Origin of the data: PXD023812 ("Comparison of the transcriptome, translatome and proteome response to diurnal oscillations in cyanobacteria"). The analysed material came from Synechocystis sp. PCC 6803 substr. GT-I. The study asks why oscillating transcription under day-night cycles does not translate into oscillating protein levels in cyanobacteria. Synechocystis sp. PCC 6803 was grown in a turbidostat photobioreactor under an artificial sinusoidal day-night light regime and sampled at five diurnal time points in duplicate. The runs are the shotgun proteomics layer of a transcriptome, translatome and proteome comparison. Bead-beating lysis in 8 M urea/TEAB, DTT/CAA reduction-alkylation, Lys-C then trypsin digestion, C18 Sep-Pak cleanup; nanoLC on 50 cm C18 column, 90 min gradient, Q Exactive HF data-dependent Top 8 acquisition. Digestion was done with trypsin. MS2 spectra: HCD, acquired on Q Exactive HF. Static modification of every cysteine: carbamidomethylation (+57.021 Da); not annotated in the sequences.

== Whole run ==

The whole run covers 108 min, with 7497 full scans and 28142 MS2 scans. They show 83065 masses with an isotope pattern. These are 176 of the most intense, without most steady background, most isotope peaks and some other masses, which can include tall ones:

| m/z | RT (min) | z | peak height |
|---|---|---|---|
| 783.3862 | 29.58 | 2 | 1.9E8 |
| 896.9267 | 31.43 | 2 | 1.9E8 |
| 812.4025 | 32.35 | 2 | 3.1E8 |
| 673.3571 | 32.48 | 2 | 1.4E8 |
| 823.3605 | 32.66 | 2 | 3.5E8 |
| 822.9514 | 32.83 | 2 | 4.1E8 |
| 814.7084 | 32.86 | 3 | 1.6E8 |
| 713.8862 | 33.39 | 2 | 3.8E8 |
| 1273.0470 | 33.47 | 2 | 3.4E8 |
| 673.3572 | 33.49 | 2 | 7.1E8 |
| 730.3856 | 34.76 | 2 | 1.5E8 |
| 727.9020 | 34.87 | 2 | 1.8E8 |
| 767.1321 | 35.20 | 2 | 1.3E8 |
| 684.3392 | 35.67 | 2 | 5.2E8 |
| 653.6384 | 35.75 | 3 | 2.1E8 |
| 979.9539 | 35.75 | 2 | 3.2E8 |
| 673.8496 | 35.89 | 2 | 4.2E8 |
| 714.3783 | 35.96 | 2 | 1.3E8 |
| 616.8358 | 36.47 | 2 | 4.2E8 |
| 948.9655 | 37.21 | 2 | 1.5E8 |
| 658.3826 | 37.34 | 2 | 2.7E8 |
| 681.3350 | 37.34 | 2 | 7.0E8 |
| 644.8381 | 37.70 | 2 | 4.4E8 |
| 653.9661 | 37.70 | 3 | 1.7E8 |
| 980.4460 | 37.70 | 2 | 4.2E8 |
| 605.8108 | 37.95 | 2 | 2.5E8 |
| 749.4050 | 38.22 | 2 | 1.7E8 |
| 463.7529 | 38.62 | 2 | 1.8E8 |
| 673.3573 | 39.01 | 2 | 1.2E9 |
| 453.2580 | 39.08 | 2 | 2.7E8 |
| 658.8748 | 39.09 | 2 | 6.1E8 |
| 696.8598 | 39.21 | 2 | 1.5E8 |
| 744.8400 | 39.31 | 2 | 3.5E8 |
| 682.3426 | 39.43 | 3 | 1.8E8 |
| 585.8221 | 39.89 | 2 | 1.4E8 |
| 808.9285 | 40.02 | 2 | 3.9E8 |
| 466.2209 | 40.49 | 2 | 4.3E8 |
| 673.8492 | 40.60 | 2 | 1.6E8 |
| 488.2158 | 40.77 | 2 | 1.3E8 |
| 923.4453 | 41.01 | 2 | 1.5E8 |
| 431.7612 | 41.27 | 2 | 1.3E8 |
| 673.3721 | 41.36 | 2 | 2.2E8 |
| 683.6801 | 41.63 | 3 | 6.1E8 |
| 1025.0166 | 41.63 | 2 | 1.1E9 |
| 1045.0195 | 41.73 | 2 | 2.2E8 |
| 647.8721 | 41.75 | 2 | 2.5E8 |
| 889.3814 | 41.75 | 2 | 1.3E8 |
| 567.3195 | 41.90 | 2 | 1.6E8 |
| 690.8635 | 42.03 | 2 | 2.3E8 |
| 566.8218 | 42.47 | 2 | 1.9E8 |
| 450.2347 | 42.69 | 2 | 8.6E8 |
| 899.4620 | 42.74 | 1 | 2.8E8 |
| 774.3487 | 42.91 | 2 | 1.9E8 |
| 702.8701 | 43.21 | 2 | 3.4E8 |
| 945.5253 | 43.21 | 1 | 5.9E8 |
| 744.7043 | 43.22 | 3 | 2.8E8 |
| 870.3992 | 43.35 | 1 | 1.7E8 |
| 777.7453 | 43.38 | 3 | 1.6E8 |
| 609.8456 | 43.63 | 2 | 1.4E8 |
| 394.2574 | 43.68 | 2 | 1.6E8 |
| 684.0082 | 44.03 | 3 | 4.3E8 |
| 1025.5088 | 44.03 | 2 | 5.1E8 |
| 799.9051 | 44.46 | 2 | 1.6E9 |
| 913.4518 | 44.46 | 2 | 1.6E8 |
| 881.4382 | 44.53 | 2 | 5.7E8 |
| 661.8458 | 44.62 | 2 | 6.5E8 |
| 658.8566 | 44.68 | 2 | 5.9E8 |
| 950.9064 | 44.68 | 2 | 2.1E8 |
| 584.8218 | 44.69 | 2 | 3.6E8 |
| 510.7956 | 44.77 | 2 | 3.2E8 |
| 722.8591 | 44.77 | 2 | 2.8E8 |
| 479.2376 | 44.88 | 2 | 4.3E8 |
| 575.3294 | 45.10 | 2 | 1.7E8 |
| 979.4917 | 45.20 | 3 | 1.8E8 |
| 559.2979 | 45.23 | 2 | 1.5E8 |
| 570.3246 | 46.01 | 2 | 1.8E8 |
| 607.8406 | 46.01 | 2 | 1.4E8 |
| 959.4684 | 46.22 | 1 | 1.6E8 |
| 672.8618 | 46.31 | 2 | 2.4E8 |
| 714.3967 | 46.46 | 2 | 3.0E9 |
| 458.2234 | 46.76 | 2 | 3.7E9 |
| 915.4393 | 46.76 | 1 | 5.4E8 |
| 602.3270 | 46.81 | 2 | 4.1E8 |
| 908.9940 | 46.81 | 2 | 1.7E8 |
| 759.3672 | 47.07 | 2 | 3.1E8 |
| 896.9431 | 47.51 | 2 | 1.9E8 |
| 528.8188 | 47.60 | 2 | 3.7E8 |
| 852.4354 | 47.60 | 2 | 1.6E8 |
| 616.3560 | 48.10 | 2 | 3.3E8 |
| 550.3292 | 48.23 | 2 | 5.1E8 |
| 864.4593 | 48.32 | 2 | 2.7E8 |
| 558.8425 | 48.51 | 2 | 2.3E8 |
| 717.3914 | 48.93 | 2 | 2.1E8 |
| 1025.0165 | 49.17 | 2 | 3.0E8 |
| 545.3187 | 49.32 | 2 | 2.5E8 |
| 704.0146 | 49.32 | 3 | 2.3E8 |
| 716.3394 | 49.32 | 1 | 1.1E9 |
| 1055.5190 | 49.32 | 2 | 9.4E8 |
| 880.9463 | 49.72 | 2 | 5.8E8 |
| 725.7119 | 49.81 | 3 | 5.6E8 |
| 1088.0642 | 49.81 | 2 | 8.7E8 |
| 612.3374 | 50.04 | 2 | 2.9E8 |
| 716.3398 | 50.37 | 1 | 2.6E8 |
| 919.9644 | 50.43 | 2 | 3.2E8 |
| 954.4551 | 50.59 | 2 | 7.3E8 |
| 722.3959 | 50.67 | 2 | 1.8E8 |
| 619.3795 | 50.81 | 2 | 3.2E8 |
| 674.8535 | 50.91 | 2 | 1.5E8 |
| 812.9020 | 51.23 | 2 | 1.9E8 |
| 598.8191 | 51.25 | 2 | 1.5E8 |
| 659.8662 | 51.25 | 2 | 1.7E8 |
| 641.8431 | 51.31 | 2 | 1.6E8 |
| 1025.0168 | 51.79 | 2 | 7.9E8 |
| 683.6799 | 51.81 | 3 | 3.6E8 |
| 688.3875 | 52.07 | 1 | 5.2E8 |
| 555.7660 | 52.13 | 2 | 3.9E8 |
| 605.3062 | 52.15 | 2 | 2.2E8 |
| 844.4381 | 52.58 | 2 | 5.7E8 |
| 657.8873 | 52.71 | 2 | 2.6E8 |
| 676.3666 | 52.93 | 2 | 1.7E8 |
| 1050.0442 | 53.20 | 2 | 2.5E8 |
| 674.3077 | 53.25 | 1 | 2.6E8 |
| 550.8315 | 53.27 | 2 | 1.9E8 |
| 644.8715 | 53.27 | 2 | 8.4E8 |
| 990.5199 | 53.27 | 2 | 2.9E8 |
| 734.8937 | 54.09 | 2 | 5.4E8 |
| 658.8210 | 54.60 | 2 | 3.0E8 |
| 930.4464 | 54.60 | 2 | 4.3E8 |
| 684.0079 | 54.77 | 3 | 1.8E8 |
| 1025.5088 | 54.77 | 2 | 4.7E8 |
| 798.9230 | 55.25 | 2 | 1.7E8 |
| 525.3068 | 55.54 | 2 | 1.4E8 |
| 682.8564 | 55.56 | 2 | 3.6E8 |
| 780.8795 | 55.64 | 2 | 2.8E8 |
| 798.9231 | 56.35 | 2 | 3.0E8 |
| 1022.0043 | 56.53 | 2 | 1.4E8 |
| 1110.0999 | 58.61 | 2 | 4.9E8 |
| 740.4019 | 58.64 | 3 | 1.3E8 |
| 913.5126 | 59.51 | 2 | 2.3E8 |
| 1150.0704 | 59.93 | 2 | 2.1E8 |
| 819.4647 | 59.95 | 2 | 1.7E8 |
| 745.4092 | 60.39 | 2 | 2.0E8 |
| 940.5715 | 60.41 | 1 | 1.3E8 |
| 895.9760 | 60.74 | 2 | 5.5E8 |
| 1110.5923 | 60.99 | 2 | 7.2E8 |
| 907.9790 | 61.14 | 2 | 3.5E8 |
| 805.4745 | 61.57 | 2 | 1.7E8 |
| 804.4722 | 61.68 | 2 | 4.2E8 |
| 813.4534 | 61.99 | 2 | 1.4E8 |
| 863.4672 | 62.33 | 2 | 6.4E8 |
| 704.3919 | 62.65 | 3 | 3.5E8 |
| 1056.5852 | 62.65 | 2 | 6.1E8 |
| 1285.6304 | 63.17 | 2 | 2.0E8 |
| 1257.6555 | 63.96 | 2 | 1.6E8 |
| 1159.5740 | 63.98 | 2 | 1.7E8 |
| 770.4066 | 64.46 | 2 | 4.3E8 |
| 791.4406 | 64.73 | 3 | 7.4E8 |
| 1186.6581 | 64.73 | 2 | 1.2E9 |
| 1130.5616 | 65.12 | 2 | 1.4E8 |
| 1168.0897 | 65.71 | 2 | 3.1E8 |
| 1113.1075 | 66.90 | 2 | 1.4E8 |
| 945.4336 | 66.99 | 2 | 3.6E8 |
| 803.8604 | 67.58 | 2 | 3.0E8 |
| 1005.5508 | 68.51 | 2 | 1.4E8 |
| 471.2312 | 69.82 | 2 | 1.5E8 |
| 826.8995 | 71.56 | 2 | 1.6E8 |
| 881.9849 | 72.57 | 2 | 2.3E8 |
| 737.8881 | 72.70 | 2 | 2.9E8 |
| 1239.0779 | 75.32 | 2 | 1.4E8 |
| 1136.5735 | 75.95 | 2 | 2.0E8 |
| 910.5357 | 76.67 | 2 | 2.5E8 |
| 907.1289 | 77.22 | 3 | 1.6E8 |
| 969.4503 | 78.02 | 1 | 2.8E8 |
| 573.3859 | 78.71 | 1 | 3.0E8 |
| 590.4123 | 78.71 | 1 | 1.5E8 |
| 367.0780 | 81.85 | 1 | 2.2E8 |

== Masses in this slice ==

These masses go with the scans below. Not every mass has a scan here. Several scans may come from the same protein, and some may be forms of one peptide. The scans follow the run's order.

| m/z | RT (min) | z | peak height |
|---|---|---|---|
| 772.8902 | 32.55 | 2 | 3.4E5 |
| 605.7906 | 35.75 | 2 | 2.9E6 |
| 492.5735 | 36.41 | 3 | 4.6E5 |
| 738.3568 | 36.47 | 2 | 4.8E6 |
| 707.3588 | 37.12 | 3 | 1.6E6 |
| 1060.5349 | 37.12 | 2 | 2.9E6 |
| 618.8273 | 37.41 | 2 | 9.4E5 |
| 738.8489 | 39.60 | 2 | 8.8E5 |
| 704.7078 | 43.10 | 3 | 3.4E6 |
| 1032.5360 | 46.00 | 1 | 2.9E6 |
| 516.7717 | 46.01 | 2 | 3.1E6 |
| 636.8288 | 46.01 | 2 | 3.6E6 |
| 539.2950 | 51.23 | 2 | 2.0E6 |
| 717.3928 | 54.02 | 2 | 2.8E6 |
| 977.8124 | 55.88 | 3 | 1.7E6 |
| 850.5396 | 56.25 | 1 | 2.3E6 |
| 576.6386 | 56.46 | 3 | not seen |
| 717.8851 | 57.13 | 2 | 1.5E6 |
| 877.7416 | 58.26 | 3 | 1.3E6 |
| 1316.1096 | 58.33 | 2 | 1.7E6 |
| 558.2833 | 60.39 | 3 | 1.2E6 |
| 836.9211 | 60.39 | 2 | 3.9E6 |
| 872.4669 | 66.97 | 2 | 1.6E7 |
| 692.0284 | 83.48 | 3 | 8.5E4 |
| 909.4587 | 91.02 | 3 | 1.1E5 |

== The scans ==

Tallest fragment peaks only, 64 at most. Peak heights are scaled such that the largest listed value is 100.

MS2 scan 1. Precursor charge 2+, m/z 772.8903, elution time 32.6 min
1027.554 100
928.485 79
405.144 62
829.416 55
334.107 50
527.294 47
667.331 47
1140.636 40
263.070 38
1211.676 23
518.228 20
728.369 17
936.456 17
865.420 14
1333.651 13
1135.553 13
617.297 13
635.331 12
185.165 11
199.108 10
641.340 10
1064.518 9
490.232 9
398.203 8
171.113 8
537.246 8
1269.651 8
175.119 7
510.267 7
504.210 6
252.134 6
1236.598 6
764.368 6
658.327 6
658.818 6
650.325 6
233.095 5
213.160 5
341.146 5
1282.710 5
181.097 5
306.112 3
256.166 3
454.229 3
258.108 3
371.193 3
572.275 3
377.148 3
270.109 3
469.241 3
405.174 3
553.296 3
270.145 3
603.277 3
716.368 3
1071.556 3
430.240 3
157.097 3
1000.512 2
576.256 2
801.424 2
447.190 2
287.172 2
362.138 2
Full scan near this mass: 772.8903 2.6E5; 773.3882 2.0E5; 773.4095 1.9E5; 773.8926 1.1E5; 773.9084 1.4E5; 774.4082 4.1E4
Fragment ions: 175.119 = y1 | 256.166 = internal AAI | 258.108 = internal DAA | 263.070 = b2 | 270.109 = b3-CH4SO | 306.112 = a3 | 334.107 = b3 | 341.146 = b4-CH4SO | 371.193 = internal DAAI | 377.148 = a4 | 405.144 = b4 | 430.240 = y4 | 454.229 = b5-CH4SO | 490.232 = a5 | 510.267 = y5-NH3 | 518.228 = b5 | 527.294 = y5 | 553.296 = b6-CH4SO | 617.297 = b6 | 641.340 = y6 | 716.368 = b7 | 728.369 = y7 | 829.416 = y8 | 928.485 = y9 | 1027.554 = y10 | 1140.636 = y11 | 1211.676 = y12 | 1282.710 = y13
First choice: M[Oxidation]DAAIVVTSNPPSAR (high, 99%)
Probably co-isolated: VIPTAQATNLTM[Oxidation]NR (2+, m/z 773.41): 213.160 = b2 | 537.246 = y4 | 650.325 = y5 | 764.368 = y6 | 865.420 = y7 | 936.456 = y8 | 1064.518 = y9 | 1135.553 = y10 | 1236.598 = y11 | 1333.651 = y12

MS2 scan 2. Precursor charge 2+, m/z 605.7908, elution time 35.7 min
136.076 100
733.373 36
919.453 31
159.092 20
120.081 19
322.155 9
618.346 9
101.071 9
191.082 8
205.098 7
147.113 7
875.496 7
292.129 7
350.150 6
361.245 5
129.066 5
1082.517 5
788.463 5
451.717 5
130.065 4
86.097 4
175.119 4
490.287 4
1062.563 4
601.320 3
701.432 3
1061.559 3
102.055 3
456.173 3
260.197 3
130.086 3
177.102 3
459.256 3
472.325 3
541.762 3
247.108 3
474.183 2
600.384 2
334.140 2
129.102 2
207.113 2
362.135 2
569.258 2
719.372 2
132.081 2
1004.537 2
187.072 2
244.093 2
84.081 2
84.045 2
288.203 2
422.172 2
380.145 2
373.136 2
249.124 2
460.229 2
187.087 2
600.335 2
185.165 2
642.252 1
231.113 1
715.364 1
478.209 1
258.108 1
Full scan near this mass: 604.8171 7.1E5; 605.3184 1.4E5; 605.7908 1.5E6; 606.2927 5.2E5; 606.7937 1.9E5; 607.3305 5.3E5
Fragment ions: 84.045 = immonium E-H2O | 84.081 = immonium K-NH3 | 86.097 = immonium L/I | 101.071 = a2 | 102.055 = immonium E | 129.066 = b2 | 129.102 = y1-H2O | 130.086 = y1-NH3 | 136.076 = immonium Y | 147.113 = y1 | 159.092 = immonium W | 244.093 = internal DQ | 258.108 = internal QE | 260.197 = y2 | 292.129 = b3 | 322.155 = internal YW-CO | 350.150 = internal YW | 361.245 = y3 | 373.136 = internal DQE | 451.717 = y7-NH3++ | 460.229 = y7++ | 474.183 = internal DQET | 478.209 = b4 | 490.287 = y4 | 541.762 = y8++ | 600.335 = y5-H2O | 601.320 = y5-NH3 | 618.346 = y5 | 715.364 = y6-H2O | 733.373 = y6 | 919.453 = y7 | 1082.517 = y8
First choice: GAYWDQETIK (high, 99%)
Probably co-isolated: FGESSTQALIR (2+, m/z 604.82): 175.119 = y1 | 205.098 = b2 | 288.203 = y2 | 334.140 = b3 | 472.325 = y4 | 600.384 = y5 | 701.432 = y6 | 788.463 = y7 | 875.496 = y8 | 1004.537 = y9 | 1061.559 = y10

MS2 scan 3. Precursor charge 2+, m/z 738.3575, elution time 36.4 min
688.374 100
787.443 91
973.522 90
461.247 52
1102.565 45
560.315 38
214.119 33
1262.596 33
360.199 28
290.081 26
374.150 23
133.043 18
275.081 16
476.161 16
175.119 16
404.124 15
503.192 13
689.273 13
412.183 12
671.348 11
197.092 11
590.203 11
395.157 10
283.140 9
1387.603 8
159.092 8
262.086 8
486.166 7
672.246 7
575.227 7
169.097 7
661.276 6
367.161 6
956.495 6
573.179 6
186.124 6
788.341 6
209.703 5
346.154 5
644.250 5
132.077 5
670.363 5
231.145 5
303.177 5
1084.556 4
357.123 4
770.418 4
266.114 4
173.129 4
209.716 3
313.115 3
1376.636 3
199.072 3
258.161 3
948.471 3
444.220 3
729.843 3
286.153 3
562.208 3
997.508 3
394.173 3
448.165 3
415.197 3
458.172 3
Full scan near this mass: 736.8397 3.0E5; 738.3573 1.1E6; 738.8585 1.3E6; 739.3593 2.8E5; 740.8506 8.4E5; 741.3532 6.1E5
Fragment ions: 133.043 = immonium C(cam) | 159.092 = immonium W | 175.119 = y1 | 186.124 = a2 | 197.092 = b2-NH3 | 214.119 = b2 | 262.086 = internal CE-CO | 275.081 = internal NC | 286.153 = y2-NH3 | 290.081 = internal CE | 303.177 = y2 | 346.154 = a3 | 357.123 = b3-NH3 | 360.199 = y3 | 374.150 = b3 | 404.124 = internal NCE | 415.197 = internal EWV | 444.220 = y4-NH3 | 461.247 = y4 | 476.161 = internal CEW | 486.166 = b4-NH3 | 503.192 = b4 | 560.315 = y5 | 575.227 = internal CEWV | 590.203 = internal NCEW | 661.276 = a5 | 670.363 = y6-H2O | 671.348 = y6-NH3 | 672.246 = b5-NH3 | 688.374 = y6 | 689.273 = b5 | 729.843 = parent-NH3++ | 770.418 = y7-NH3 | 787.443 = y7 | 788.341 = b6 | 956.495 = y8-NH3 | 973.522 = y8 | 1084.556 = y9-H2O | 1102.565 = y9 | 1262.596 = y10 | 1376.636 = y11
First choice: VNCEWVQVTGQR (high, 99%)

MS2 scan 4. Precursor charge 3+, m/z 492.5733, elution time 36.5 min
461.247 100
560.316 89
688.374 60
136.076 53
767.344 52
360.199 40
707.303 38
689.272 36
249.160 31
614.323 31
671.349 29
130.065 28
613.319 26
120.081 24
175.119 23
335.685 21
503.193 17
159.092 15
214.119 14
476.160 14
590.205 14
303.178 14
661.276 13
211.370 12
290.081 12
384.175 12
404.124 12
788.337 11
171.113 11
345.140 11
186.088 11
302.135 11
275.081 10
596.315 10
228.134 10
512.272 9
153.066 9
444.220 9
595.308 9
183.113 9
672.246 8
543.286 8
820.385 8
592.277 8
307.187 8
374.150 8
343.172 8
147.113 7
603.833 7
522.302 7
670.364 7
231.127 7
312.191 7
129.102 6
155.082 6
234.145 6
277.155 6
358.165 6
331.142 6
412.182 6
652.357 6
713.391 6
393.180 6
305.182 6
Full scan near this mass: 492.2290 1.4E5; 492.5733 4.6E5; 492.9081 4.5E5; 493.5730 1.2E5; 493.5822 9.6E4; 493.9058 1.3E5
Same neutral mass as scan 3, in a different charge state and at about the same time. Shared peaks include that scan's b5, b6, y1, y2, y3, y4, y5 and y6.
Fragment ions: 159.092 = immonium W | 175.119 = y1 | 186.088 = internal GQ | 214.119 = b2 | 228.134 = internal VQ | 231.127 = y4++ | 275.081 = internal NC | 290.081 = internal CE | 303.178 = y2 | 335.685 = y6-H2O++ | 343.172 = y3-NH3 | 360.199 = y3 | 374.150 = b3 | 404.124 = internal NCE | 444.220 = y4-NH3 | 461.247 = y4 | 476.160 = internal CEW | 503.193 = b4 | 543.286 = y5-NH3 | 560.316 = y5 | 590.205 = internal NCEW | 661.276 = a5 | 670.364 = y6-H2O | 671.349 = y6-NH3 | 672.246 = b5-NH3 | 688.374 = y6 | 689.272 = b5 | 788.337 = b6
First choice: VNCEWVQVTGQR (high, 99%)

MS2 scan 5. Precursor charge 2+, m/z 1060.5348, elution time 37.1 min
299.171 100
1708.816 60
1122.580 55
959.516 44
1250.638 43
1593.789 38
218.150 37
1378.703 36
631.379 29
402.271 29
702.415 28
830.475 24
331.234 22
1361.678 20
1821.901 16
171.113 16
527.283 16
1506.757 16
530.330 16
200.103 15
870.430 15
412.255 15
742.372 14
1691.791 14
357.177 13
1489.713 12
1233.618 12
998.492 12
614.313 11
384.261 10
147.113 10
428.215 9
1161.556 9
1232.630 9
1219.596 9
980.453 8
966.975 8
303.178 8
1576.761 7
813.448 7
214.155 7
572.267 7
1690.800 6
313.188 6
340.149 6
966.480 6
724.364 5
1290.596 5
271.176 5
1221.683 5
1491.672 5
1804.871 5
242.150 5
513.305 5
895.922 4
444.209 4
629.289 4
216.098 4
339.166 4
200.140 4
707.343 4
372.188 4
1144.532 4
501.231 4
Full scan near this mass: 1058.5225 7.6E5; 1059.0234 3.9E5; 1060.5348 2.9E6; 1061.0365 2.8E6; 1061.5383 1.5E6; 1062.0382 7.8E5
Fragment ions: 147.113 = y1 | 171.113 = b2 | 200.103 = internal AQ | 200.140 = y2-H2O | 214.155 = internal QI-CO | 216.098 = internal SQ | 218.150 = y2 | 242.150 = internal QI | 271.176 = a3 | 299.171 = b3 | 313.188 = internal AQI | 331.234 = y3 | 357.177 = internal QID | 372.188 = internal ATQA | 384.261 = y4-H2O | 402.271 = y4 | 412.255 = b4 | 428.215 = internal AQID | 444.209 = internal QIDS | 513.305 = y5-NH3 | 527.283 = b5 | 530.330 = y5 | 614.313 = b6 | 631.379 = y6 | 702.415 = y7 | 724.364 = b7-H2O | 742.372 = b7 | 813.448 = y8-NH3 | 830.475 = y8 | 870.430 = b8 | 959.516 = y9 | 966.480 = y17-H2O++ | 966.975 = y17-NH3++ | 998.492 = b9 | 1122.580 = y10 | 1144.532 = b10-NH3 | 1161.556 = b10 | 1232.630 = y11-H2O | 1233.618 = y11-NH3 | 1250.638 = y11 | 1290.596 = b11 | 1361.678 = y12-NH3 | 1378.703 = y12 | 1506.757 = y13 | 1576.761 = y14-NH3 | 1593.789 = y14 | 1690.800 = y15-H2O | 1691.791 = y15-NH3 | 1708.816 = y15 | 1804.871 = y16-NH3 | 1821.901 = y16
First choice: VAQIDSQQQYEQATQAIAK (high, 99%)

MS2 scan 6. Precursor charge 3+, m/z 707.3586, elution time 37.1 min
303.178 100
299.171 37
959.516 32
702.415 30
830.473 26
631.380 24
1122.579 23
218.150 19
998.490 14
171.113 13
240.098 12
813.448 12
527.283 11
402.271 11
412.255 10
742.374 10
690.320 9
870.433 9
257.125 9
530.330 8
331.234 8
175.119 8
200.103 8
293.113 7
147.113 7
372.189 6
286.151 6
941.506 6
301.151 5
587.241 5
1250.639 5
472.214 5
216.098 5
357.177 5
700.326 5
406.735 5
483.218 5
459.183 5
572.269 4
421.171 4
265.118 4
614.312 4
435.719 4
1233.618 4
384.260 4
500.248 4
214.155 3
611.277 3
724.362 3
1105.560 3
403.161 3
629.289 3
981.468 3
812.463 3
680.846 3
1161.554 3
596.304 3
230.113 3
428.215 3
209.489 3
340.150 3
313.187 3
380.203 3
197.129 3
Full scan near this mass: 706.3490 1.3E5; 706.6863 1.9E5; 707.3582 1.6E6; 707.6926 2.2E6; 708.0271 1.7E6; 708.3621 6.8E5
The same neutral mass as scan 5, in a different charge state and at about the same time. Recurring here: that scan's y4, y5, y6, y7, y8, y9, y10 and y11.
Fragment ions: 147.113 = y1 | 171.113 = b2 | 200.103 = internal AQ | 216.098 = internal SQ | 218.150 = y2 | 230.113 = internal TQ | 257.125 = internal QQ | 265.118 = internal YE-CO | 293.113 = internal YE | 299.171 = b3 | 301.151 = internal QAT | 313.187 = internal AQI | 331.234 = y3 | 357.177 = internal QID | 372.189 = internal ATQA | 384.260 = y4-H2O | 402.271 = y4 | 403.161 = internal QYE-H2O | 406.735 = y8-H2O++ | 412.255 = b4 | 421.171 = internal QYE | 428.215 = internal AQID | 459.183 = internal DSQQ | 472.214 = internal SQQQ | 527.283 = b5 | 530.330 = y5 | 596.304 = b6-H2O | 614.312 = b6 | 631.380 = y6 | 680.846 = y12-H2O++ | 702.415 = y7 | 724.362 = b7-H2O | 742.374 = b7 | 812.463 = y8-H2O | 813.448 = y8-NH3 | 830.473 = y8 | 870.433 = b8 | 941.506 = y9-H2O | 959.516 = y9 | 981.468 = b9-NH3 | 998.490 = b9 | 1105.560 = y10-NH3 | 1122.579 = y10 | 1161.554 = b10 | 1233.618 = y11-NH3 | 1250.639 = y11
First choice: VAQIDSQQQYEQATQAIAK (high, 99%)

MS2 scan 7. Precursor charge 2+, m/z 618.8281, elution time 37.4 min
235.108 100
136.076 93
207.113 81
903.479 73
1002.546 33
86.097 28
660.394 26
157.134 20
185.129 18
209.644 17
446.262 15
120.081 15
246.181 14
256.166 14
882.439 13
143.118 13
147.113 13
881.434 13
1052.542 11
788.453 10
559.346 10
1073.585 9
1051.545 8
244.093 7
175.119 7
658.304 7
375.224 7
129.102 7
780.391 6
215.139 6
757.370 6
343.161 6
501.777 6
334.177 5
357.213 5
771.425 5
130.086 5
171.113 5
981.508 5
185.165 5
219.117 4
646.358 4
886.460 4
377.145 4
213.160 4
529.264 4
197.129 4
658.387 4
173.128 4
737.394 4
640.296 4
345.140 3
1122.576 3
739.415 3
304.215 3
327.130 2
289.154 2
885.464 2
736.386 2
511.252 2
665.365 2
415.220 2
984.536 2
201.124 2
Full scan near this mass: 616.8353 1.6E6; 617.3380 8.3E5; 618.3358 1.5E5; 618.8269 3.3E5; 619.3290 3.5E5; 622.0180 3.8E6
Fragment ions: 86.097 = immonium L/I | 129.102 = y1-H2O | 130.086 = y1-NH3 | 136.076 = immonium Y | 143.118 = internal AV-CO | 147.113 = y1 | 157.134 = internal LA-CO | 171.113 = internal AV | 185.129 = internal LA | 197.129 = internal TL-H2O | 207.113 = a2 | 215.139 = internal TL | 235.108 = b2 | 244.093 = internal N[Deamidated]Q | 246.181 = y2 | 327.130 = internal N[Deamidated]QT-H2O | 334.177 = b3 | 343.161 = internal VN[Deamidated]Q | 345.140 = internal N[Deamidated]QT | 357.213 = y3-H2O | 375.224 = y3 | 415.220 = internal TLAE | 446.262 = y4 | 501.777 = y9++ | 559.346 = y5 | 660.394 = y6 | 771.425 = y7-NH3 | 788.453 = y7 | 885.464 = y8-H2O | 886.460 = y8-NH3 | 903.479 = y8 | 984.536 = y9-H2O | 1002.546 = y9 | 1073.585 = y10
First choice: YAVN[Deamidated]QTLAEVK (high, 99%)

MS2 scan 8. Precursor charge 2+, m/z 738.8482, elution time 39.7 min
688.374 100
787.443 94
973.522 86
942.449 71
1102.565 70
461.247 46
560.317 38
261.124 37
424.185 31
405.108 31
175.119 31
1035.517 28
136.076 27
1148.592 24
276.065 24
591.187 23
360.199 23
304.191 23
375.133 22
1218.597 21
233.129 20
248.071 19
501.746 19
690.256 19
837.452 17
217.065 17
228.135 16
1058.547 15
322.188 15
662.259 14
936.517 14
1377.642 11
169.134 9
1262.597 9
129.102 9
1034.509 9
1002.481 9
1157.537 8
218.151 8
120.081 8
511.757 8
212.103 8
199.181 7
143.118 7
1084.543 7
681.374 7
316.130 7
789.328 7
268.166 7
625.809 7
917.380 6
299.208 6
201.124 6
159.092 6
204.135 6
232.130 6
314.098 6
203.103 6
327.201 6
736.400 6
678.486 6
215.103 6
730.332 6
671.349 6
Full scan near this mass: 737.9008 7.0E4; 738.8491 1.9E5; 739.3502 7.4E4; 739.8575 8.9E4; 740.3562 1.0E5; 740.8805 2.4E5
Against scan 3, the neutral mass is about 0.98 Da heavier. Shared peaks include that scan's y3, y4, y5, y6, y7, y8, y9 and y10. Shifted by that mass: scan 3's b2 to 215.103, b3 to 375.133, b5 to 690.256, b6 to 789.328.
Fragment ions: 159.092 = immonium W | 175.119 = y1 | 201.124 = internal VT | 215.103 = b2 | 228.135 = internal VQ | 248.071 = internal N[Deamidated]C-CO | 276.065 = internal N[Deamidated]C | 316.130 = internal EW | 327.201 = internal VQV | 360.199 = y3 | 375.133 = b3 | 405.108 = internal N[Deamidated]CE | 461.247 = y4 | 560.317 = y5 | 591.187 = internal N[Deamidated]CEW | 662.259 = a5 | 671.349 = y6-NH3 | 688.374 = y6 | 690.256 = b5 | 730.332 = parent-NH3++ | 787.443 = y7 | 789.328 = b6 | 917.380 = b7 | 973.522 = y8 | 1102.565 = y9 | 1262.597 = y10
First choice: VN[Deamidated]CEWVQVTGQR (high, 98%)

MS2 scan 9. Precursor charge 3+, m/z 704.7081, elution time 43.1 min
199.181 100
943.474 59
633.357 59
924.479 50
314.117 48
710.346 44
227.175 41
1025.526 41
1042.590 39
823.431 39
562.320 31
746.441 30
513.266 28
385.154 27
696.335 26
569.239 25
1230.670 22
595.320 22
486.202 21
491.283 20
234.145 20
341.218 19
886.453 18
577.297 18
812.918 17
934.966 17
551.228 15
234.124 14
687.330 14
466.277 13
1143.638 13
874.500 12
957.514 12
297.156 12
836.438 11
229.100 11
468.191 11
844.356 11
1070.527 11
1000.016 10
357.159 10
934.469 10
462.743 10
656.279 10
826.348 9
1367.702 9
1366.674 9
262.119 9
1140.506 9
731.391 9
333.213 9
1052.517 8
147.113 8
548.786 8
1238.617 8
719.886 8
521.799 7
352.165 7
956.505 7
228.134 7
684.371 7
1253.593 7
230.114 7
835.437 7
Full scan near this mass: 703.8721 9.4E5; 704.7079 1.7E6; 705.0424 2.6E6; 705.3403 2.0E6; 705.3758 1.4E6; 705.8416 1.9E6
Fragment ions: 147.113 = y1 | 199.181 = a2 | 227.175 = b2 | 228.134 = internal LN | 230.114 = internal AGT | 234.124 = internal NF-CO | 234.145 = y2 | 262.119 = internal NF | 297.156 = internal PAQ | 333.213 = y3 | 341.218 = b3 | 491.283 = y5 | 521.799 = y11++ | 562.320 = y6 | 633.357 = y7 | 684.371 = y14++ | 719.886 = y15++ | 746.441 = y8 | 812.918 = y17++ | 874.500 = y9 | 886.453 = y18++ | 934.469 = y19-H2O++ | 934.966 = y19-NH3++ | 943.474 = y19++ | 1000.016 = y20++ | 1042.590 = y11 | 1052.517 = b10-H2O | 1070.527 = b10 | 1143.638 = y12 | 1230.670 = y13 | 1238.617 = b12 | 1366.674 = b13
First choice: LLNFADAHSTPAQIAAGTVSK (high, 99%)

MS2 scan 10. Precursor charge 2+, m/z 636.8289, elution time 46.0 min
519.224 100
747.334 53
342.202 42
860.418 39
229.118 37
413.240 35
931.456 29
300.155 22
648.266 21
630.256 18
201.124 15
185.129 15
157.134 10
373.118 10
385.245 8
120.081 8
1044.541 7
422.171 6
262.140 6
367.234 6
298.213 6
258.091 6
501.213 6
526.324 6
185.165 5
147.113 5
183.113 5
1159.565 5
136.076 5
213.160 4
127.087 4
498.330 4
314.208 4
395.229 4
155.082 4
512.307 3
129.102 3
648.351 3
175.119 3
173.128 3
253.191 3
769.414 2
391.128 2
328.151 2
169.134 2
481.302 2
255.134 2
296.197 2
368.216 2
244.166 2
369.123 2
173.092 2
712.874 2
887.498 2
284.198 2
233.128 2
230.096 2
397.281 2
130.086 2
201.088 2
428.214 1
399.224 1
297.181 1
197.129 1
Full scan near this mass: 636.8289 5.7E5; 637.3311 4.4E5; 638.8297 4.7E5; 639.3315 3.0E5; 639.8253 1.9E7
Fragment ions: 129.102 = y1-H2O | 130.086 = y1-NH3 | 147.113 = y1 | 157.134 = internal LA-CO | 185.129 = internal LA | 185.165 = internal IV-CO | 201.124 = a2 | 213.160 = internal IV | 229.118 = b2 | 230.096 = internal PC-CO | 258.091 = internal PC | 262.140 = y2 | 284.198 = internal AIV | 298.213 = internal LAI | 300.155 = internal DLA | 314.208 = a3 | 342.202 = b3 | 373.118 = internal PCD | 385.245 = a4 | 395.229 = b4-H2O | 397.281 = internal LAIV | 413.240 = b4 | 422.171 = y3 | 498.330 = a5 | 501.213 = y4-H2O | 519.224 = y4 | 526.324 = b5 | 630.256 = y5-H2O | 648.266 = y5 | 747.334 = y6 | 860.418 = y7 | 931.456 = y8 | 1044.541 = y9 | 1159.565 = y10
First choice: LDLAIVEPCDK (high, 99%)

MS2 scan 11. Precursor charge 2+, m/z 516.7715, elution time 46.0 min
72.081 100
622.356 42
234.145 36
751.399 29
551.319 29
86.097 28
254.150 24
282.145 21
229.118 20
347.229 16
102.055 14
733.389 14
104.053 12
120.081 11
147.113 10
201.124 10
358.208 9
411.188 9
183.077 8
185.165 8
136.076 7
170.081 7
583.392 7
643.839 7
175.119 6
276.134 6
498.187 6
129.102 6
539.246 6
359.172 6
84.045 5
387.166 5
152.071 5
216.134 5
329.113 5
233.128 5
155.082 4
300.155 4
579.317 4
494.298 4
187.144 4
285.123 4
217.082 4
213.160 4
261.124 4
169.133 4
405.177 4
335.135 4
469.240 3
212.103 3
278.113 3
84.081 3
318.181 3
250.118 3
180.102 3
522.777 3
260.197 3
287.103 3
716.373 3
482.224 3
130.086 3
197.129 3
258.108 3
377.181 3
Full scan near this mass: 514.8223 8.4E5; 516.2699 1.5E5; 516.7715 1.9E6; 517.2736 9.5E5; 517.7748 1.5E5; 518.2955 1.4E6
Fragment ions: 72.081 = immonium V | 84.045 = a1 | 84.081 = immonium K-NH3 | 86.097 = immonium L/I | 102.055 = immonium E | 120.081 = immonium F | 129.102 = y1-H2O | 130.086 = y1-NH3 | 147.113 = y1 | 155.082 = a2 | 183.077 = b2 | 201.124 = internal IS | 216.134 = y2-H2O | 229.118 = internal VE | 234.145 = y2 | 254.150 = a3 | 258.108 = internal EAG | 276.134 = internal AGF | 282.145 = b3 | 300.155 = internal AVE | 318.181 = internal GFI | 347.229 = y3 | 405.177 = internal EAGF | 411.188 = b4 | 482.224 = b5 | 494.298 = y4 | 539.246 = b6 | 551.319 = y5 | 622.356 = y6 | 733.389 = y7-H2O | 751.399 = y7
First choice: [Gln->pyro-Glu]-QAVEAGFISK (high, 99%)

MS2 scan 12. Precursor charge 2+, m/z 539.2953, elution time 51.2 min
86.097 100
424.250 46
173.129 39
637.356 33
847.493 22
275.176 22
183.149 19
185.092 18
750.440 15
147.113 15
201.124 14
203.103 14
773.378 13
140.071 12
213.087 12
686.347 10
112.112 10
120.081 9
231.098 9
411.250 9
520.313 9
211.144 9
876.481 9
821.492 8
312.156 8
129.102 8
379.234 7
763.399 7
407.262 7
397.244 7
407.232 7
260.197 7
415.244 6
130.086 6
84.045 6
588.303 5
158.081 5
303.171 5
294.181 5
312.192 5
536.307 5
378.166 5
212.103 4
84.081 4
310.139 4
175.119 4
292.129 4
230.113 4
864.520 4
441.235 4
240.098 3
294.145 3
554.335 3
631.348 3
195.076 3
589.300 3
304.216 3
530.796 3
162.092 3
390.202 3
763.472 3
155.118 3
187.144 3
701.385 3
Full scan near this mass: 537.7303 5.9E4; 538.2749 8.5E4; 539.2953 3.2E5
Fragment ions: 84.045 = immonium E-H2O | 84.081 = immonium K-NH3 | 86.097 = immonium L/I | 120.081 = immonium F | 129.102 = y1-H2O | 130.086 = y1-NH3 | 147.113 = y1 | 183.149 = internal PL-CO | 203.103 = a2 | 211.144 = internal PL | 213.087 = b2-H2O | 231.098 = b2 | 260.197 = y2 | 294.181 = internal TPL-H2O | 310.139 = b3-H2O | 312.192 = internal TPL | 378.166 = internal TEF | 390.202 = internal EFL | 407.262 = y3 | 415.244 = y7-H2O++ | 424.250 = y7++ | 441.235 = b4 | 536.307 = y4 | 588.303 = internal PLTEF | 637.356 = y5 | 701.385 = internal PLTEFL | 750.440 = y6 | 847.493 = y7
First choice: ETPLTEFLK (high, 99%)

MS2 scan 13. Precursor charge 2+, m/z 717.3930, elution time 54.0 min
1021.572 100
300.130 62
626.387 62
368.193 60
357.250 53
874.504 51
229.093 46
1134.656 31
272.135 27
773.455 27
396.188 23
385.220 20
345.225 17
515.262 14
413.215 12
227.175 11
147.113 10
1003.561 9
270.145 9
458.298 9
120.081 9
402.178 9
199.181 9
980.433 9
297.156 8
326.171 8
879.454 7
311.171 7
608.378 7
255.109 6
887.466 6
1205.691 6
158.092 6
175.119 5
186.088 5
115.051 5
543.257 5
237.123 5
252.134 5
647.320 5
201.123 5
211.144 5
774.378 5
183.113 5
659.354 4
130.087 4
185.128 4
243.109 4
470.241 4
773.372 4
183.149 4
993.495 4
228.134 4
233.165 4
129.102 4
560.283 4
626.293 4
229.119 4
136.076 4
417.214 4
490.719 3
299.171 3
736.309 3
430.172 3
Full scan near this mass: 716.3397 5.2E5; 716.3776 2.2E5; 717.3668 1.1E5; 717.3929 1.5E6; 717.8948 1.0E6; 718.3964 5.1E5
Fragment ions: 115.051 = b2 | 120.081 = immonium F | 129.102 = y1-H2O | 130.087 = y1-NH3 | 147.113 = y1 | 158.092 = internal NA-CO | 183.149 = internal PI-CO | 185.128 = internal AL | 186.088 = internal NA | 211.144 = internal PI | 229.093 = b3 | 243.109 = internal GNA | 252.134 = internal PAT-H2O | 270.145 = internal PAT | 272.135 = a4 | 299.171 = internal NAL | 300.130 = b4 | 357.250 = y3 | 385.220 = a5 | 396.188 = b5-NH3 | 413.215 = b5 | 417.214 = internal TFPA | 458.298 = y4 | 543.257 = b6-NH3 | 560.283 = b6 | 608.378 = y6-H2O | 626.387 = y6 | 773.455 = y7 | 874.504 = y8 | 1003.561 = y9-H2O | 1021.572 = y9 | 1134.656 = y10 | 1205.691 = y11
First choice: GGNALFTFPATPIK (high, 99%)

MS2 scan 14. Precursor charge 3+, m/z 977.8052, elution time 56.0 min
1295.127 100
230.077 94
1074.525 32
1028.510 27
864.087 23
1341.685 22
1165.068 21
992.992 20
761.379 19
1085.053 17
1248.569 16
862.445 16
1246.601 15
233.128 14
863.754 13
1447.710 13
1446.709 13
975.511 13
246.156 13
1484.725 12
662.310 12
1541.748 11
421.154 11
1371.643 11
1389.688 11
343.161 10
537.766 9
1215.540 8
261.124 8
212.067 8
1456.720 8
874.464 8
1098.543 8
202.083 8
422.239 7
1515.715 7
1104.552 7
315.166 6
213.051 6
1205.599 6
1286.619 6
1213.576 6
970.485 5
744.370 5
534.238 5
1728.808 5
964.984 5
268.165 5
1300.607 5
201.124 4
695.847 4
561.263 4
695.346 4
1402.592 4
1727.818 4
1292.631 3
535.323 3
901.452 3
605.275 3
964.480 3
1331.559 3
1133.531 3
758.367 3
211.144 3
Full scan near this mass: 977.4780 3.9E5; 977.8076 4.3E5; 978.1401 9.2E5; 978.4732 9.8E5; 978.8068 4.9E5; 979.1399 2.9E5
Fragment ions: 201.124 = internal SI | 202.083 = a2 | 211.144 = internal IP | 212.067 = b2-H2O | 213.051 = b2-NH3 | 230.077 = b2 | 233.128 = internal PY-CO | 261.124 = internal PY | 268.165 = internal GPL | 315.166 = a3 | 343.161 = b3 | 421.154 = internal PYC | 534.238 = internal IPYC | 537.766 = y9++ | 605.275 = internal PYCLA | 744.370 = y6-NH3 | 862.445 = y7 | 863.754 = y23+++ | 864.087 = y23+++ isotope | 901.452 = y24+++ | 964.480 = y17++ | 964.984 = y17++ isotope | 992.992 = y18++ | 1028.510 = y19++ | 1074.525 = y9 | 1085.053 = y20++ | 1165.068 = y21++ | 1246.601 = y22++ | 1286.619 = y23-NH3++ | 1295.127 = y23++ | 1341.685 = y12 | 1456.720 = y13
First choice: N[Deamidated]NIPYCLAGSIRDDGPLPDTEMNLVR (low, 55%) or NN[Deamidated]IPYCLAGSIRDDGPLPDTEMNLVR (low, 40%)
Positional isomers that this scan does not fully resolve.

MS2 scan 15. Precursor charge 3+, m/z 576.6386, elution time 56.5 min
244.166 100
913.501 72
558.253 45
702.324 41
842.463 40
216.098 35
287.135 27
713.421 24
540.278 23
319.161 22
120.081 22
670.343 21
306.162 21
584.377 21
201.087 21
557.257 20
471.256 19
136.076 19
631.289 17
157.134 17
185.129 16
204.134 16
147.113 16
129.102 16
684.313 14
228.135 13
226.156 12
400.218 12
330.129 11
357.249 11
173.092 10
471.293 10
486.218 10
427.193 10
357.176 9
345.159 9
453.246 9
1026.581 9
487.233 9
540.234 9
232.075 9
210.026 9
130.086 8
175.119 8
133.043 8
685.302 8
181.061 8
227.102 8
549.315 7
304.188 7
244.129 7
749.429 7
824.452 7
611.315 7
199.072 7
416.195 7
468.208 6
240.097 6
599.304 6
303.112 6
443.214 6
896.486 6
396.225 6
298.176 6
Fragment ions: 129.102 = y1-H2O | 130.086 = y1-NH3 | 133.043 = immonium C(cam) | 147.113 = y1 | 157.134 = internal AL-CO | 173.092 = internal AE-CO | 185.129 = internal AL | 199.072 = b2-NH3 | 201.087 = internal AE | 216.098 = b2 | 226.156 = y2-H2O | 228.135 = internal LN | 232.075 = internal AC | 244.166 = y2 | 287.135 = b3 | 303.112 = internal ACA | 330.129 = internal AEE | 345.159 = internal LAC | 357.176 = internal ELN | 357.249 = y3 | 400.218 = b4 | 416.195 = internal ALAC | 443.214 = internal IAEE | 453.246 = b5-H2O | 471.256 = b5 | 471.293 = y4 | 486.218 = internal EELN | 549.315 = y10++ | 584.377 = y5 | 631.289 = b6 | 684.313 = b7-H2O | 685.302 = b7-NH3 | 702.324 = b7 | 713.421 = y6 | 824.452 = y7-H2O | 842.463 = y7 | 913.501 = y8 | 1026.581 = y9
First choice: SQALACAIAEELNIPK (high, 99%)

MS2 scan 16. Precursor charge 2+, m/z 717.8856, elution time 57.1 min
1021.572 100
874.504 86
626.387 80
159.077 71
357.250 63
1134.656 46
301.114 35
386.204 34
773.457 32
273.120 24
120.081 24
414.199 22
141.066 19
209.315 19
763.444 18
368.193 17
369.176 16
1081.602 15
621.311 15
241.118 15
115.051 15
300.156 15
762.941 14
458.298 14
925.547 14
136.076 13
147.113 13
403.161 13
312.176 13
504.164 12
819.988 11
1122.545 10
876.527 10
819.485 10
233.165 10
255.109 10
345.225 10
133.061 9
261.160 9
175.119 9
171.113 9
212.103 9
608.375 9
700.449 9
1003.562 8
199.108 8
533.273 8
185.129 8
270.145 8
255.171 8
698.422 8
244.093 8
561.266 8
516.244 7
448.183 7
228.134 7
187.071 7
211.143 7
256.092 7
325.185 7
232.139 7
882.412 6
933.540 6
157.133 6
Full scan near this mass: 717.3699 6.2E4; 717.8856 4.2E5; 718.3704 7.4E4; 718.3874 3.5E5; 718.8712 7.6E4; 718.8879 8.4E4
Relative to scan 13, this peptide measures about 0.99 Da heavier. Recurring here: scan 13's y1, y3, y4, y6, y7, y8, y9 and y10. Moved by the same mass: that scan's b4 to 301.114, b5 to 414.199, b6 to 561.266.
Fragment ions: 115.051 = b2 | 120.081 = immonium F | 147.113 = y1 | 157.133 = internal AL-CO | 159.077 = internal N[Deamidated]A-CO | 171.113 = internal TP-CO | 185.129 = internal AL | 187.071 = internal N[Deamidated]A | 199.108 = internal TP | 211.143 = internal PI | 233.165 = internal LF-CO | 244.093 = internal GN[Deamidated]A | 261.160 = internal LF | 270.145 = internal PAT | 273.120 = a4 | 300.156 = internal N[Deamidated]AL | 301.114 = b4 | 357.250 = y3 | 386.204 = a5 | 414.199 = b5 | 458.298 = y4 | 533.273 = a6 | 561.266 = b6 | 608.375 = y6-H2O | 626.387 = y6 | 773.457 = y7 | 874.504 = y8 | 1003.562 = y9-H2O | 1021.572 = y9 | 1134.656 = y10
First choice: GGN[Deamidated]ALFTFPATPIK (high, 98%)

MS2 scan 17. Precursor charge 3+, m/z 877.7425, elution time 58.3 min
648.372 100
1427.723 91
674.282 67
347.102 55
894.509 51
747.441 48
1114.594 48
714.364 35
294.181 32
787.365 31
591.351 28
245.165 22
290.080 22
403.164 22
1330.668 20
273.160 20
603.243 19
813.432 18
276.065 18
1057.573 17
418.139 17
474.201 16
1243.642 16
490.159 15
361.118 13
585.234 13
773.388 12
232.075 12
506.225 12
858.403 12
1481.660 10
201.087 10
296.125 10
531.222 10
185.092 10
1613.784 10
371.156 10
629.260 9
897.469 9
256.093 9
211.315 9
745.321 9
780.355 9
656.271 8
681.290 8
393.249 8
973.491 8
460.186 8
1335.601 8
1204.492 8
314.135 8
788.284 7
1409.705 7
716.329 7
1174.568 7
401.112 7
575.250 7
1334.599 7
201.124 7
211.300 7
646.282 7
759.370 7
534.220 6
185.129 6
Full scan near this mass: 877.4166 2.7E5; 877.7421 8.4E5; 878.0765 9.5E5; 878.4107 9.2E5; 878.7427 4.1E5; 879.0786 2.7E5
Fragment ions: 185.092 = internal PS | 185.129 = internal LA | 201.087 = b2 | 201.124 = internal TV | 232.075 = internal AC | 276.065 = internal CD | 290.080 = internal EC | 294.181 = y2 | 296.125 = internal PSE-H2O | 314.135 = internal PSE | 347.102 = internal ACD | 361.118 = b3 | 371.156 = internal DAPS | 393.249 = y3 | 403.164 = internal CEL | 418.139 = internal ACDA | 460.186 = internal IACD | 474.201 = internal CELA | 490.159 = b4 | 534.220 = internal PSEGY | 575.250 = a5 | 585.234 = b5-H2O | 591.351 = y5 | 603.243 = b5 | 646.282 = a6 | 648.372 = y6 | 656.271 = b6-H2O | 674.282 = b6 | 681.290 = internal PSEGYF | 714.364 = y13++ | 747.441 = y7 | 759.370 = a7 | 787.365 = b7 | 858.403 = b8 | 894.509 = y8 | 1057.573 = y9 | 1114.594 = y10 | 1204.492 = b11 | 1243.642 = y11 | 1330.668 = y12 | 1409.705 = y13-H2O | 1427.723 = y13 | 1613.784 = y15
First choice: AECELAIACDAPSEGYFVGPTVFK (high, 99%)

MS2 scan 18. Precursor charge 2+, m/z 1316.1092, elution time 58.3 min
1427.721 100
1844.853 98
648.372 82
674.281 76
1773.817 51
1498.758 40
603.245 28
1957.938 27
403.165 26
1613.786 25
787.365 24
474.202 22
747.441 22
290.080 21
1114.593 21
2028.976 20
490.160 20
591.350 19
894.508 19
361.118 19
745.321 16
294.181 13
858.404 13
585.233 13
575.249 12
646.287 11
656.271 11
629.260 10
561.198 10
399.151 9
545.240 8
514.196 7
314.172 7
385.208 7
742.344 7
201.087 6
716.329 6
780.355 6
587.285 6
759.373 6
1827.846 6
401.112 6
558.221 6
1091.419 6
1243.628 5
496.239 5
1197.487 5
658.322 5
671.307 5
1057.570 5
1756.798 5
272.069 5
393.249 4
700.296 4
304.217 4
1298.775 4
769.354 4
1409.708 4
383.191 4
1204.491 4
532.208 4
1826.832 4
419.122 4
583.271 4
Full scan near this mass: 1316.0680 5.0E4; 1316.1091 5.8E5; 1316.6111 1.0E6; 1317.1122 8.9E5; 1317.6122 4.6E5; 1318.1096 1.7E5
The same neutral mass as scan 17, in a different charge state and at about the same time. Recurring here: scan 17's y6, y7, y8, y9, y10, y11, y13 and y15.
Fragment ions: 201.087 = b2 | 272.069 = internal EC-H2O | 290.080 = internal EC | 294.181 = y2 | 314.172 = internal ELA | 361.118 = b3 | 393.249 = y3 | 401.112 = internal ECE-H2O | 403.165 = internal CEL | 419.122 = internal ECE | 474.202 = internal CELA | 490.160 = b4 | 532.208 = internal ECEL | 575.249 = a5 | 585.233 = b5-H2O | 591.350 = y5 | 603.245 = b5 | 646.287 = a6 | 648.372 = y6 | 656.271 = b6-H2O | 674.281 = b6 | 747.441 = y7 | 759.373 = a7 | 769.354 = b7-H2O | 787.365 = b7 | 858.404 = b8 | 894.508 = y8 | 1057.570 = y9 | 1114.593 = y10 | 1204.491 = b11 | 1243.628 = y11 | 1409.708 = y13-H2O | 1427.721 = y13 | 1498.758 = y14 | 1613.786 = y15 | 1756.798 = y16-NH3 | 1773.817 = y16 | 1826.832 = y17-H2O | 1827.846 = y17-H2O isotope | 1844.853 = y17 | 1957.938 = y18 | 2028.976 = y19
First choice: AECELAIACDAPSEGYFVGPTVFK (high, 99%)

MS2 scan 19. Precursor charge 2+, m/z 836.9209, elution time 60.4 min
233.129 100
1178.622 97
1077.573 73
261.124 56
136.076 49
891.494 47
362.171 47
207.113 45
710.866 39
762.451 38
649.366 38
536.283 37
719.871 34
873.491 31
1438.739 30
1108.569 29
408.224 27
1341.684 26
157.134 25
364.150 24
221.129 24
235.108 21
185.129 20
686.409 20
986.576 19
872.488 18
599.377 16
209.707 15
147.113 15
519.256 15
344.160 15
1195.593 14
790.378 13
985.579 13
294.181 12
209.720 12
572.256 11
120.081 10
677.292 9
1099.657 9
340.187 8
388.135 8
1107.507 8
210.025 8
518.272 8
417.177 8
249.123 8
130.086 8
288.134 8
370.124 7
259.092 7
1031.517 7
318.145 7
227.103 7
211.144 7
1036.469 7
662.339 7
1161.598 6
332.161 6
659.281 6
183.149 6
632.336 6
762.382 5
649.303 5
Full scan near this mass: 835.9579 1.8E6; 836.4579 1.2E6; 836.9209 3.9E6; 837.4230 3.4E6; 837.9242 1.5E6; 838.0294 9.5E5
Fragment ions: 120.081 = immonium F | 130.086 = y1-NH3 | 136.076 = immonium Y | 147.113 = y1 | 207.113 = a2 | 233.129 = internal PY-CO | 235.108 = b2 | 261.124 = internal PY | 288.134 = internal TW | 294.181 = y2 | 332.161 = b3 | 344.160 = internal PYT-H2O | 362.171 = internal PYT | 408.224 = y3 | 417.177 = internal TWE | 518.272 = y4-H2O | 519.256 = y4-NH3 | 536.283 = y4 | 632.336 = y5-NH3 | 649.366 = y5 | 662.339 = y10-H2O++ | 677.292 = internal PYTWE | 710.866 = y11-H2O++ | 719.871 = y11++ | 762.451 = y6 | 790.378 = internal PYTWEL | 873.491 = y7-H2O | 891.494 = y7 | 1077.573 = y8 | 1161.598 = y9-NH3 | 1178.622 = y9 | 1341.684 = y10 | 1438.739 = y11
First choice: YAPYTWELLQNFK (high, 99%)
Probably co-isolated: AIEEEIIWSPELLK (2+, m/z 835.46): 185.129 = b2 | 572.256 = b5 | 599.377 = y5 | 686.409 = y6 | 872.488 = y7 | 985.579 = y8

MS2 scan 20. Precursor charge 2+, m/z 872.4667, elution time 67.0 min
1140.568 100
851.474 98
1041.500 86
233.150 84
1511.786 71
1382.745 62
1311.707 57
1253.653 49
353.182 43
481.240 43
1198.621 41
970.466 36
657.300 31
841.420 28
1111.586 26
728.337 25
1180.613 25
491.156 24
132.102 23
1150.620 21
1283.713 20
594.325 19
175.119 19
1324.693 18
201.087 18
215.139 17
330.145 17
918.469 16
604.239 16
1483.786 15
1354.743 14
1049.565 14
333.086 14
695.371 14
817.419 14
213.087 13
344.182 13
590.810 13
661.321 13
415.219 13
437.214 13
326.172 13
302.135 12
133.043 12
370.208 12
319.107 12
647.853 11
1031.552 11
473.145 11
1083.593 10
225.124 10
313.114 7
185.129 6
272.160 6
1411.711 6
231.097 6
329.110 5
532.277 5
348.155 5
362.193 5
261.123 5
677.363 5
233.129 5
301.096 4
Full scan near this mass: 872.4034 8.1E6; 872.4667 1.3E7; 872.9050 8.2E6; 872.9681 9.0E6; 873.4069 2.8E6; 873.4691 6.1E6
Fragment ions: 132.102 = y1 | 185.129 = internal LA | 201.087 = internal AE | 213.087 = internal ET-H2O | 215.139 = y2-H2O | 225.124 = b2 | 231.097 = internal ET | 233.129 = internal PY-CO | 233.150 = y2 | 261.123 = internal PY | 272.160 = internal SLA | 302.135 = internal AET | 330.145 = internal PYS-H2O | 344.182 = y3-H2O | 348.155 = internal PYS | 353.182 = b3 | 362.193 = y3 | 370.208 = internal LQQ | 415.219 = y4-H2O | 481.240 = b4 | 532.277 = internal PYSLA | 590.810 = b10-H2O++ | 594.325 = b5 | 661.321 = internal PYSLAE | 677.363 = b6-H2O | 695.371 = b6 | 851.474 = b7 | 1031.552 = y9-H2O | 1049.565 = y9 | 1083.593 = a9 | 1111.586 = b9 | 1150.620 = y10 | 1180.613 = b10-H2O | 1198.621 = b10 | 1283.713 = a11 | 1311.707 = b11 | 1354.743 = a12 | 1382.745 = b12 | 1483.786 = a13 | 1511.786 = b13
First choice: [Gln->pyro-Glu]-QLQQLTRPYSLAETL (high, 99%)
Probably co-isolated: GDCSAIVAEIAGYFDR (2+, m/z 872.40): 175.119 = y1 | 333.086 = b3 | 437.214 = y3 | 491.156 = b5 | 604.239 = b6 | 657.300 = y5 | 728.337 = y6 | 841.420 = y7 | 970.466 = y8 | 1041.500 = y9 | 1140.568 = y10 | 1253.653 = y11 | 1324.693 = y12

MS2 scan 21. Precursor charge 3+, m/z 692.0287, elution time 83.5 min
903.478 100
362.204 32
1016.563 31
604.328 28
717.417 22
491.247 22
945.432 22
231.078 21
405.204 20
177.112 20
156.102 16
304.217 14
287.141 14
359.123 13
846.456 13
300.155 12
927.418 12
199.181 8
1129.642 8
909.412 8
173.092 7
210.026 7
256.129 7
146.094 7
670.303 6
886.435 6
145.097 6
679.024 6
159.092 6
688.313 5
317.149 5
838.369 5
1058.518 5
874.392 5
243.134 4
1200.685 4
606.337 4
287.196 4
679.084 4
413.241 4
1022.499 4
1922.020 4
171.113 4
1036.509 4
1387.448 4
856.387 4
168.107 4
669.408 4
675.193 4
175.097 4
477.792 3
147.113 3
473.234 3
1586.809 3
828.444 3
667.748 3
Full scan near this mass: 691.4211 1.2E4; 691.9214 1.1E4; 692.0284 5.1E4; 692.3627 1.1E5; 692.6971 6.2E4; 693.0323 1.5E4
Fragment ions: 145.097 = a2 | 147.113 = y1 | 159.092 = immonium W | 171.113 = internal LG | 173.092 = b2 | 243.134 = internal EL | 256.129 = b3-H2O | 300.155 = internal LGE | 362.204 = y3 | 413.241 = internal LLGE | 473.234 = y4-H2O | 491.247 = y4 | 604.328 = y5 | 670.303 = b7-H2O | 688.313 = b7 | 717.417 = y6 | 828.444 = y7-H2O | 846.456 = y7 | 856.387 = b8-H2O | 874.392 = b8 | 903.478 = y8 | 927.418 = b9-H2O | 945.432 = b9 | 1016.563 = y9 | 1058.518 = b10 | 1129.642 = y10 | 1200.685 = y11
First choice: ATTADEVWALLGELIESQK (high, 99%)

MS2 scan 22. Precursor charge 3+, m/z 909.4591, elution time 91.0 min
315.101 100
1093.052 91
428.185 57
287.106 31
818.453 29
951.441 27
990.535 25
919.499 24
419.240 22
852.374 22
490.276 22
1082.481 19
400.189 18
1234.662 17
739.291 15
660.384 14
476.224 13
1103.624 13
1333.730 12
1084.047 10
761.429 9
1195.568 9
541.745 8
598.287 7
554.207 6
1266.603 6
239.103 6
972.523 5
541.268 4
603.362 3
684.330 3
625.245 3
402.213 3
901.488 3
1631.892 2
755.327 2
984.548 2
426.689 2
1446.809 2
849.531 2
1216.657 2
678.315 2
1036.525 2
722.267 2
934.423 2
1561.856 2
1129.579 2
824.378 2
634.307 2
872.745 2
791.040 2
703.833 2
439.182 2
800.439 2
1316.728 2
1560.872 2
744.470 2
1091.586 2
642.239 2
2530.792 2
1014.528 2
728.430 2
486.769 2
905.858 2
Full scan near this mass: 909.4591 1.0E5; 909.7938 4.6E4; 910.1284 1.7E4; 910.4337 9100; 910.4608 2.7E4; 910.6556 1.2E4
Fragment ions: no ion series assigned
First choice: no reliable match

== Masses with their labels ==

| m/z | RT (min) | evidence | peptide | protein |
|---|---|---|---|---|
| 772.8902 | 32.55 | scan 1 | M[Oxidation]DAAIVVTSNPPSAR | argZ |
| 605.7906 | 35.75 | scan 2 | GAYWDQETIK | putA |
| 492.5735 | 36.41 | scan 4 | VNCEWVQVTGQR | argZ |
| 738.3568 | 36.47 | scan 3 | VNCEWVQVTGQR | argZ |
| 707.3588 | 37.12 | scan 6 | VAQIDSQQQYEQATQAIAK | putA |
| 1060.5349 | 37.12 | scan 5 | VAQIDSQQQYEQATQAIAK | putA |
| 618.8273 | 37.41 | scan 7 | YAVN[Deamidated]QTLAEVK | Slr0376 protein (Q55590) |
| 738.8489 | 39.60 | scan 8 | VN[Deamidated]CEWVQVTGQR | argZ |
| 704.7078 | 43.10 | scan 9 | LLNFADAHSTPAQIAAGTVSK | putA |
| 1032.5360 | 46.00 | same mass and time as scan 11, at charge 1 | [Gln->pyro-Glu]-QAVEAGFISK | argZ |
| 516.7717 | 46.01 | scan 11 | [Gln->pyro-Glu]-QAVEAGFISK | argZ |
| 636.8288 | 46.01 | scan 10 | LDLAIVEPCDK | Slr0876 protein (P73556) |
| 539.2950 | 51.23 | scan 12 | ETPLTEFLK | argZ |
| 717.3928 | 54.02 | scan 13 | GGNALFTFPATPIK | Slr0876 protein (P73556) |
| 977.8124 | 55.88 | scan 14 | N[Deamidated]NIPYCLAGSIRDDGPLPDTEMNLVR (site uncertain) | argZ |
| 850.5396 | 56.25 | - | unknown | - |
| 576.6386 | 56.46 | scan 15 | SQALACAIAEELNIPK | putA |
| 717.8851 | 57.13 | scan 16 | GGN[Deamidated]ALFTFPATPIK | Slr0876 protein (P73556) |
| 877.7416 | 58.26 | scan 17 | AECELAIACDAPSEGYFVGPTVFK | putA |
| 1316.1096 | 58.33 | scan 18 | AECELAIACDAPSEGYFVGPTVFK | putA |
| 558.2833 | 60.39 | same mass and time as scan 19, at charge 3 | YAPYTWELLQNFK | Slr0876 protein (P73556) |
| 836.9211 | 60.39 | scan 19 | YAPYTWELLQNFK | Slr0876 protein (P73556) |
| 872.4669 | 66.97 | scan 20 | [Gln->pyro-Glu]-QLQQLTRPYSLAETL | argZ |
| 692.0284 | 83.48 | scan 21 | ATTADEVWALLGELIESQK | Slr1541 protein (P73425) |
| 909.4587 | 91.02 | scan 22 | unknown | - |

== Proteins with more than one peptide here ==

- Scans 1, 3, 4, 8, 11, 12, 14 and 20: 6 peptides of Bifunctional arginine dihydrolase/ornithine cyclodeaminase ArgZ (argZ, P74535). These scans cover residues 249-257, 392-418, 573-582, 591-616 and 691-705 of its 705 residues.
- Scans 2, 5, 6, 9, 15, 17 and 18: 5 peptides of L-glutamate gamma-semialdehyde dehydrogenase (putA, P74275). These scans cover residues 2-20, 98-118, 314-323, 369-384 and 843-866 of its 990 residues.
- Scans 10, 13, 16 and 19: 3 peptides of Slr0876 protein (slr0876, P73556). These scans cover residues 31-41 and 136-162 of its 409 residues.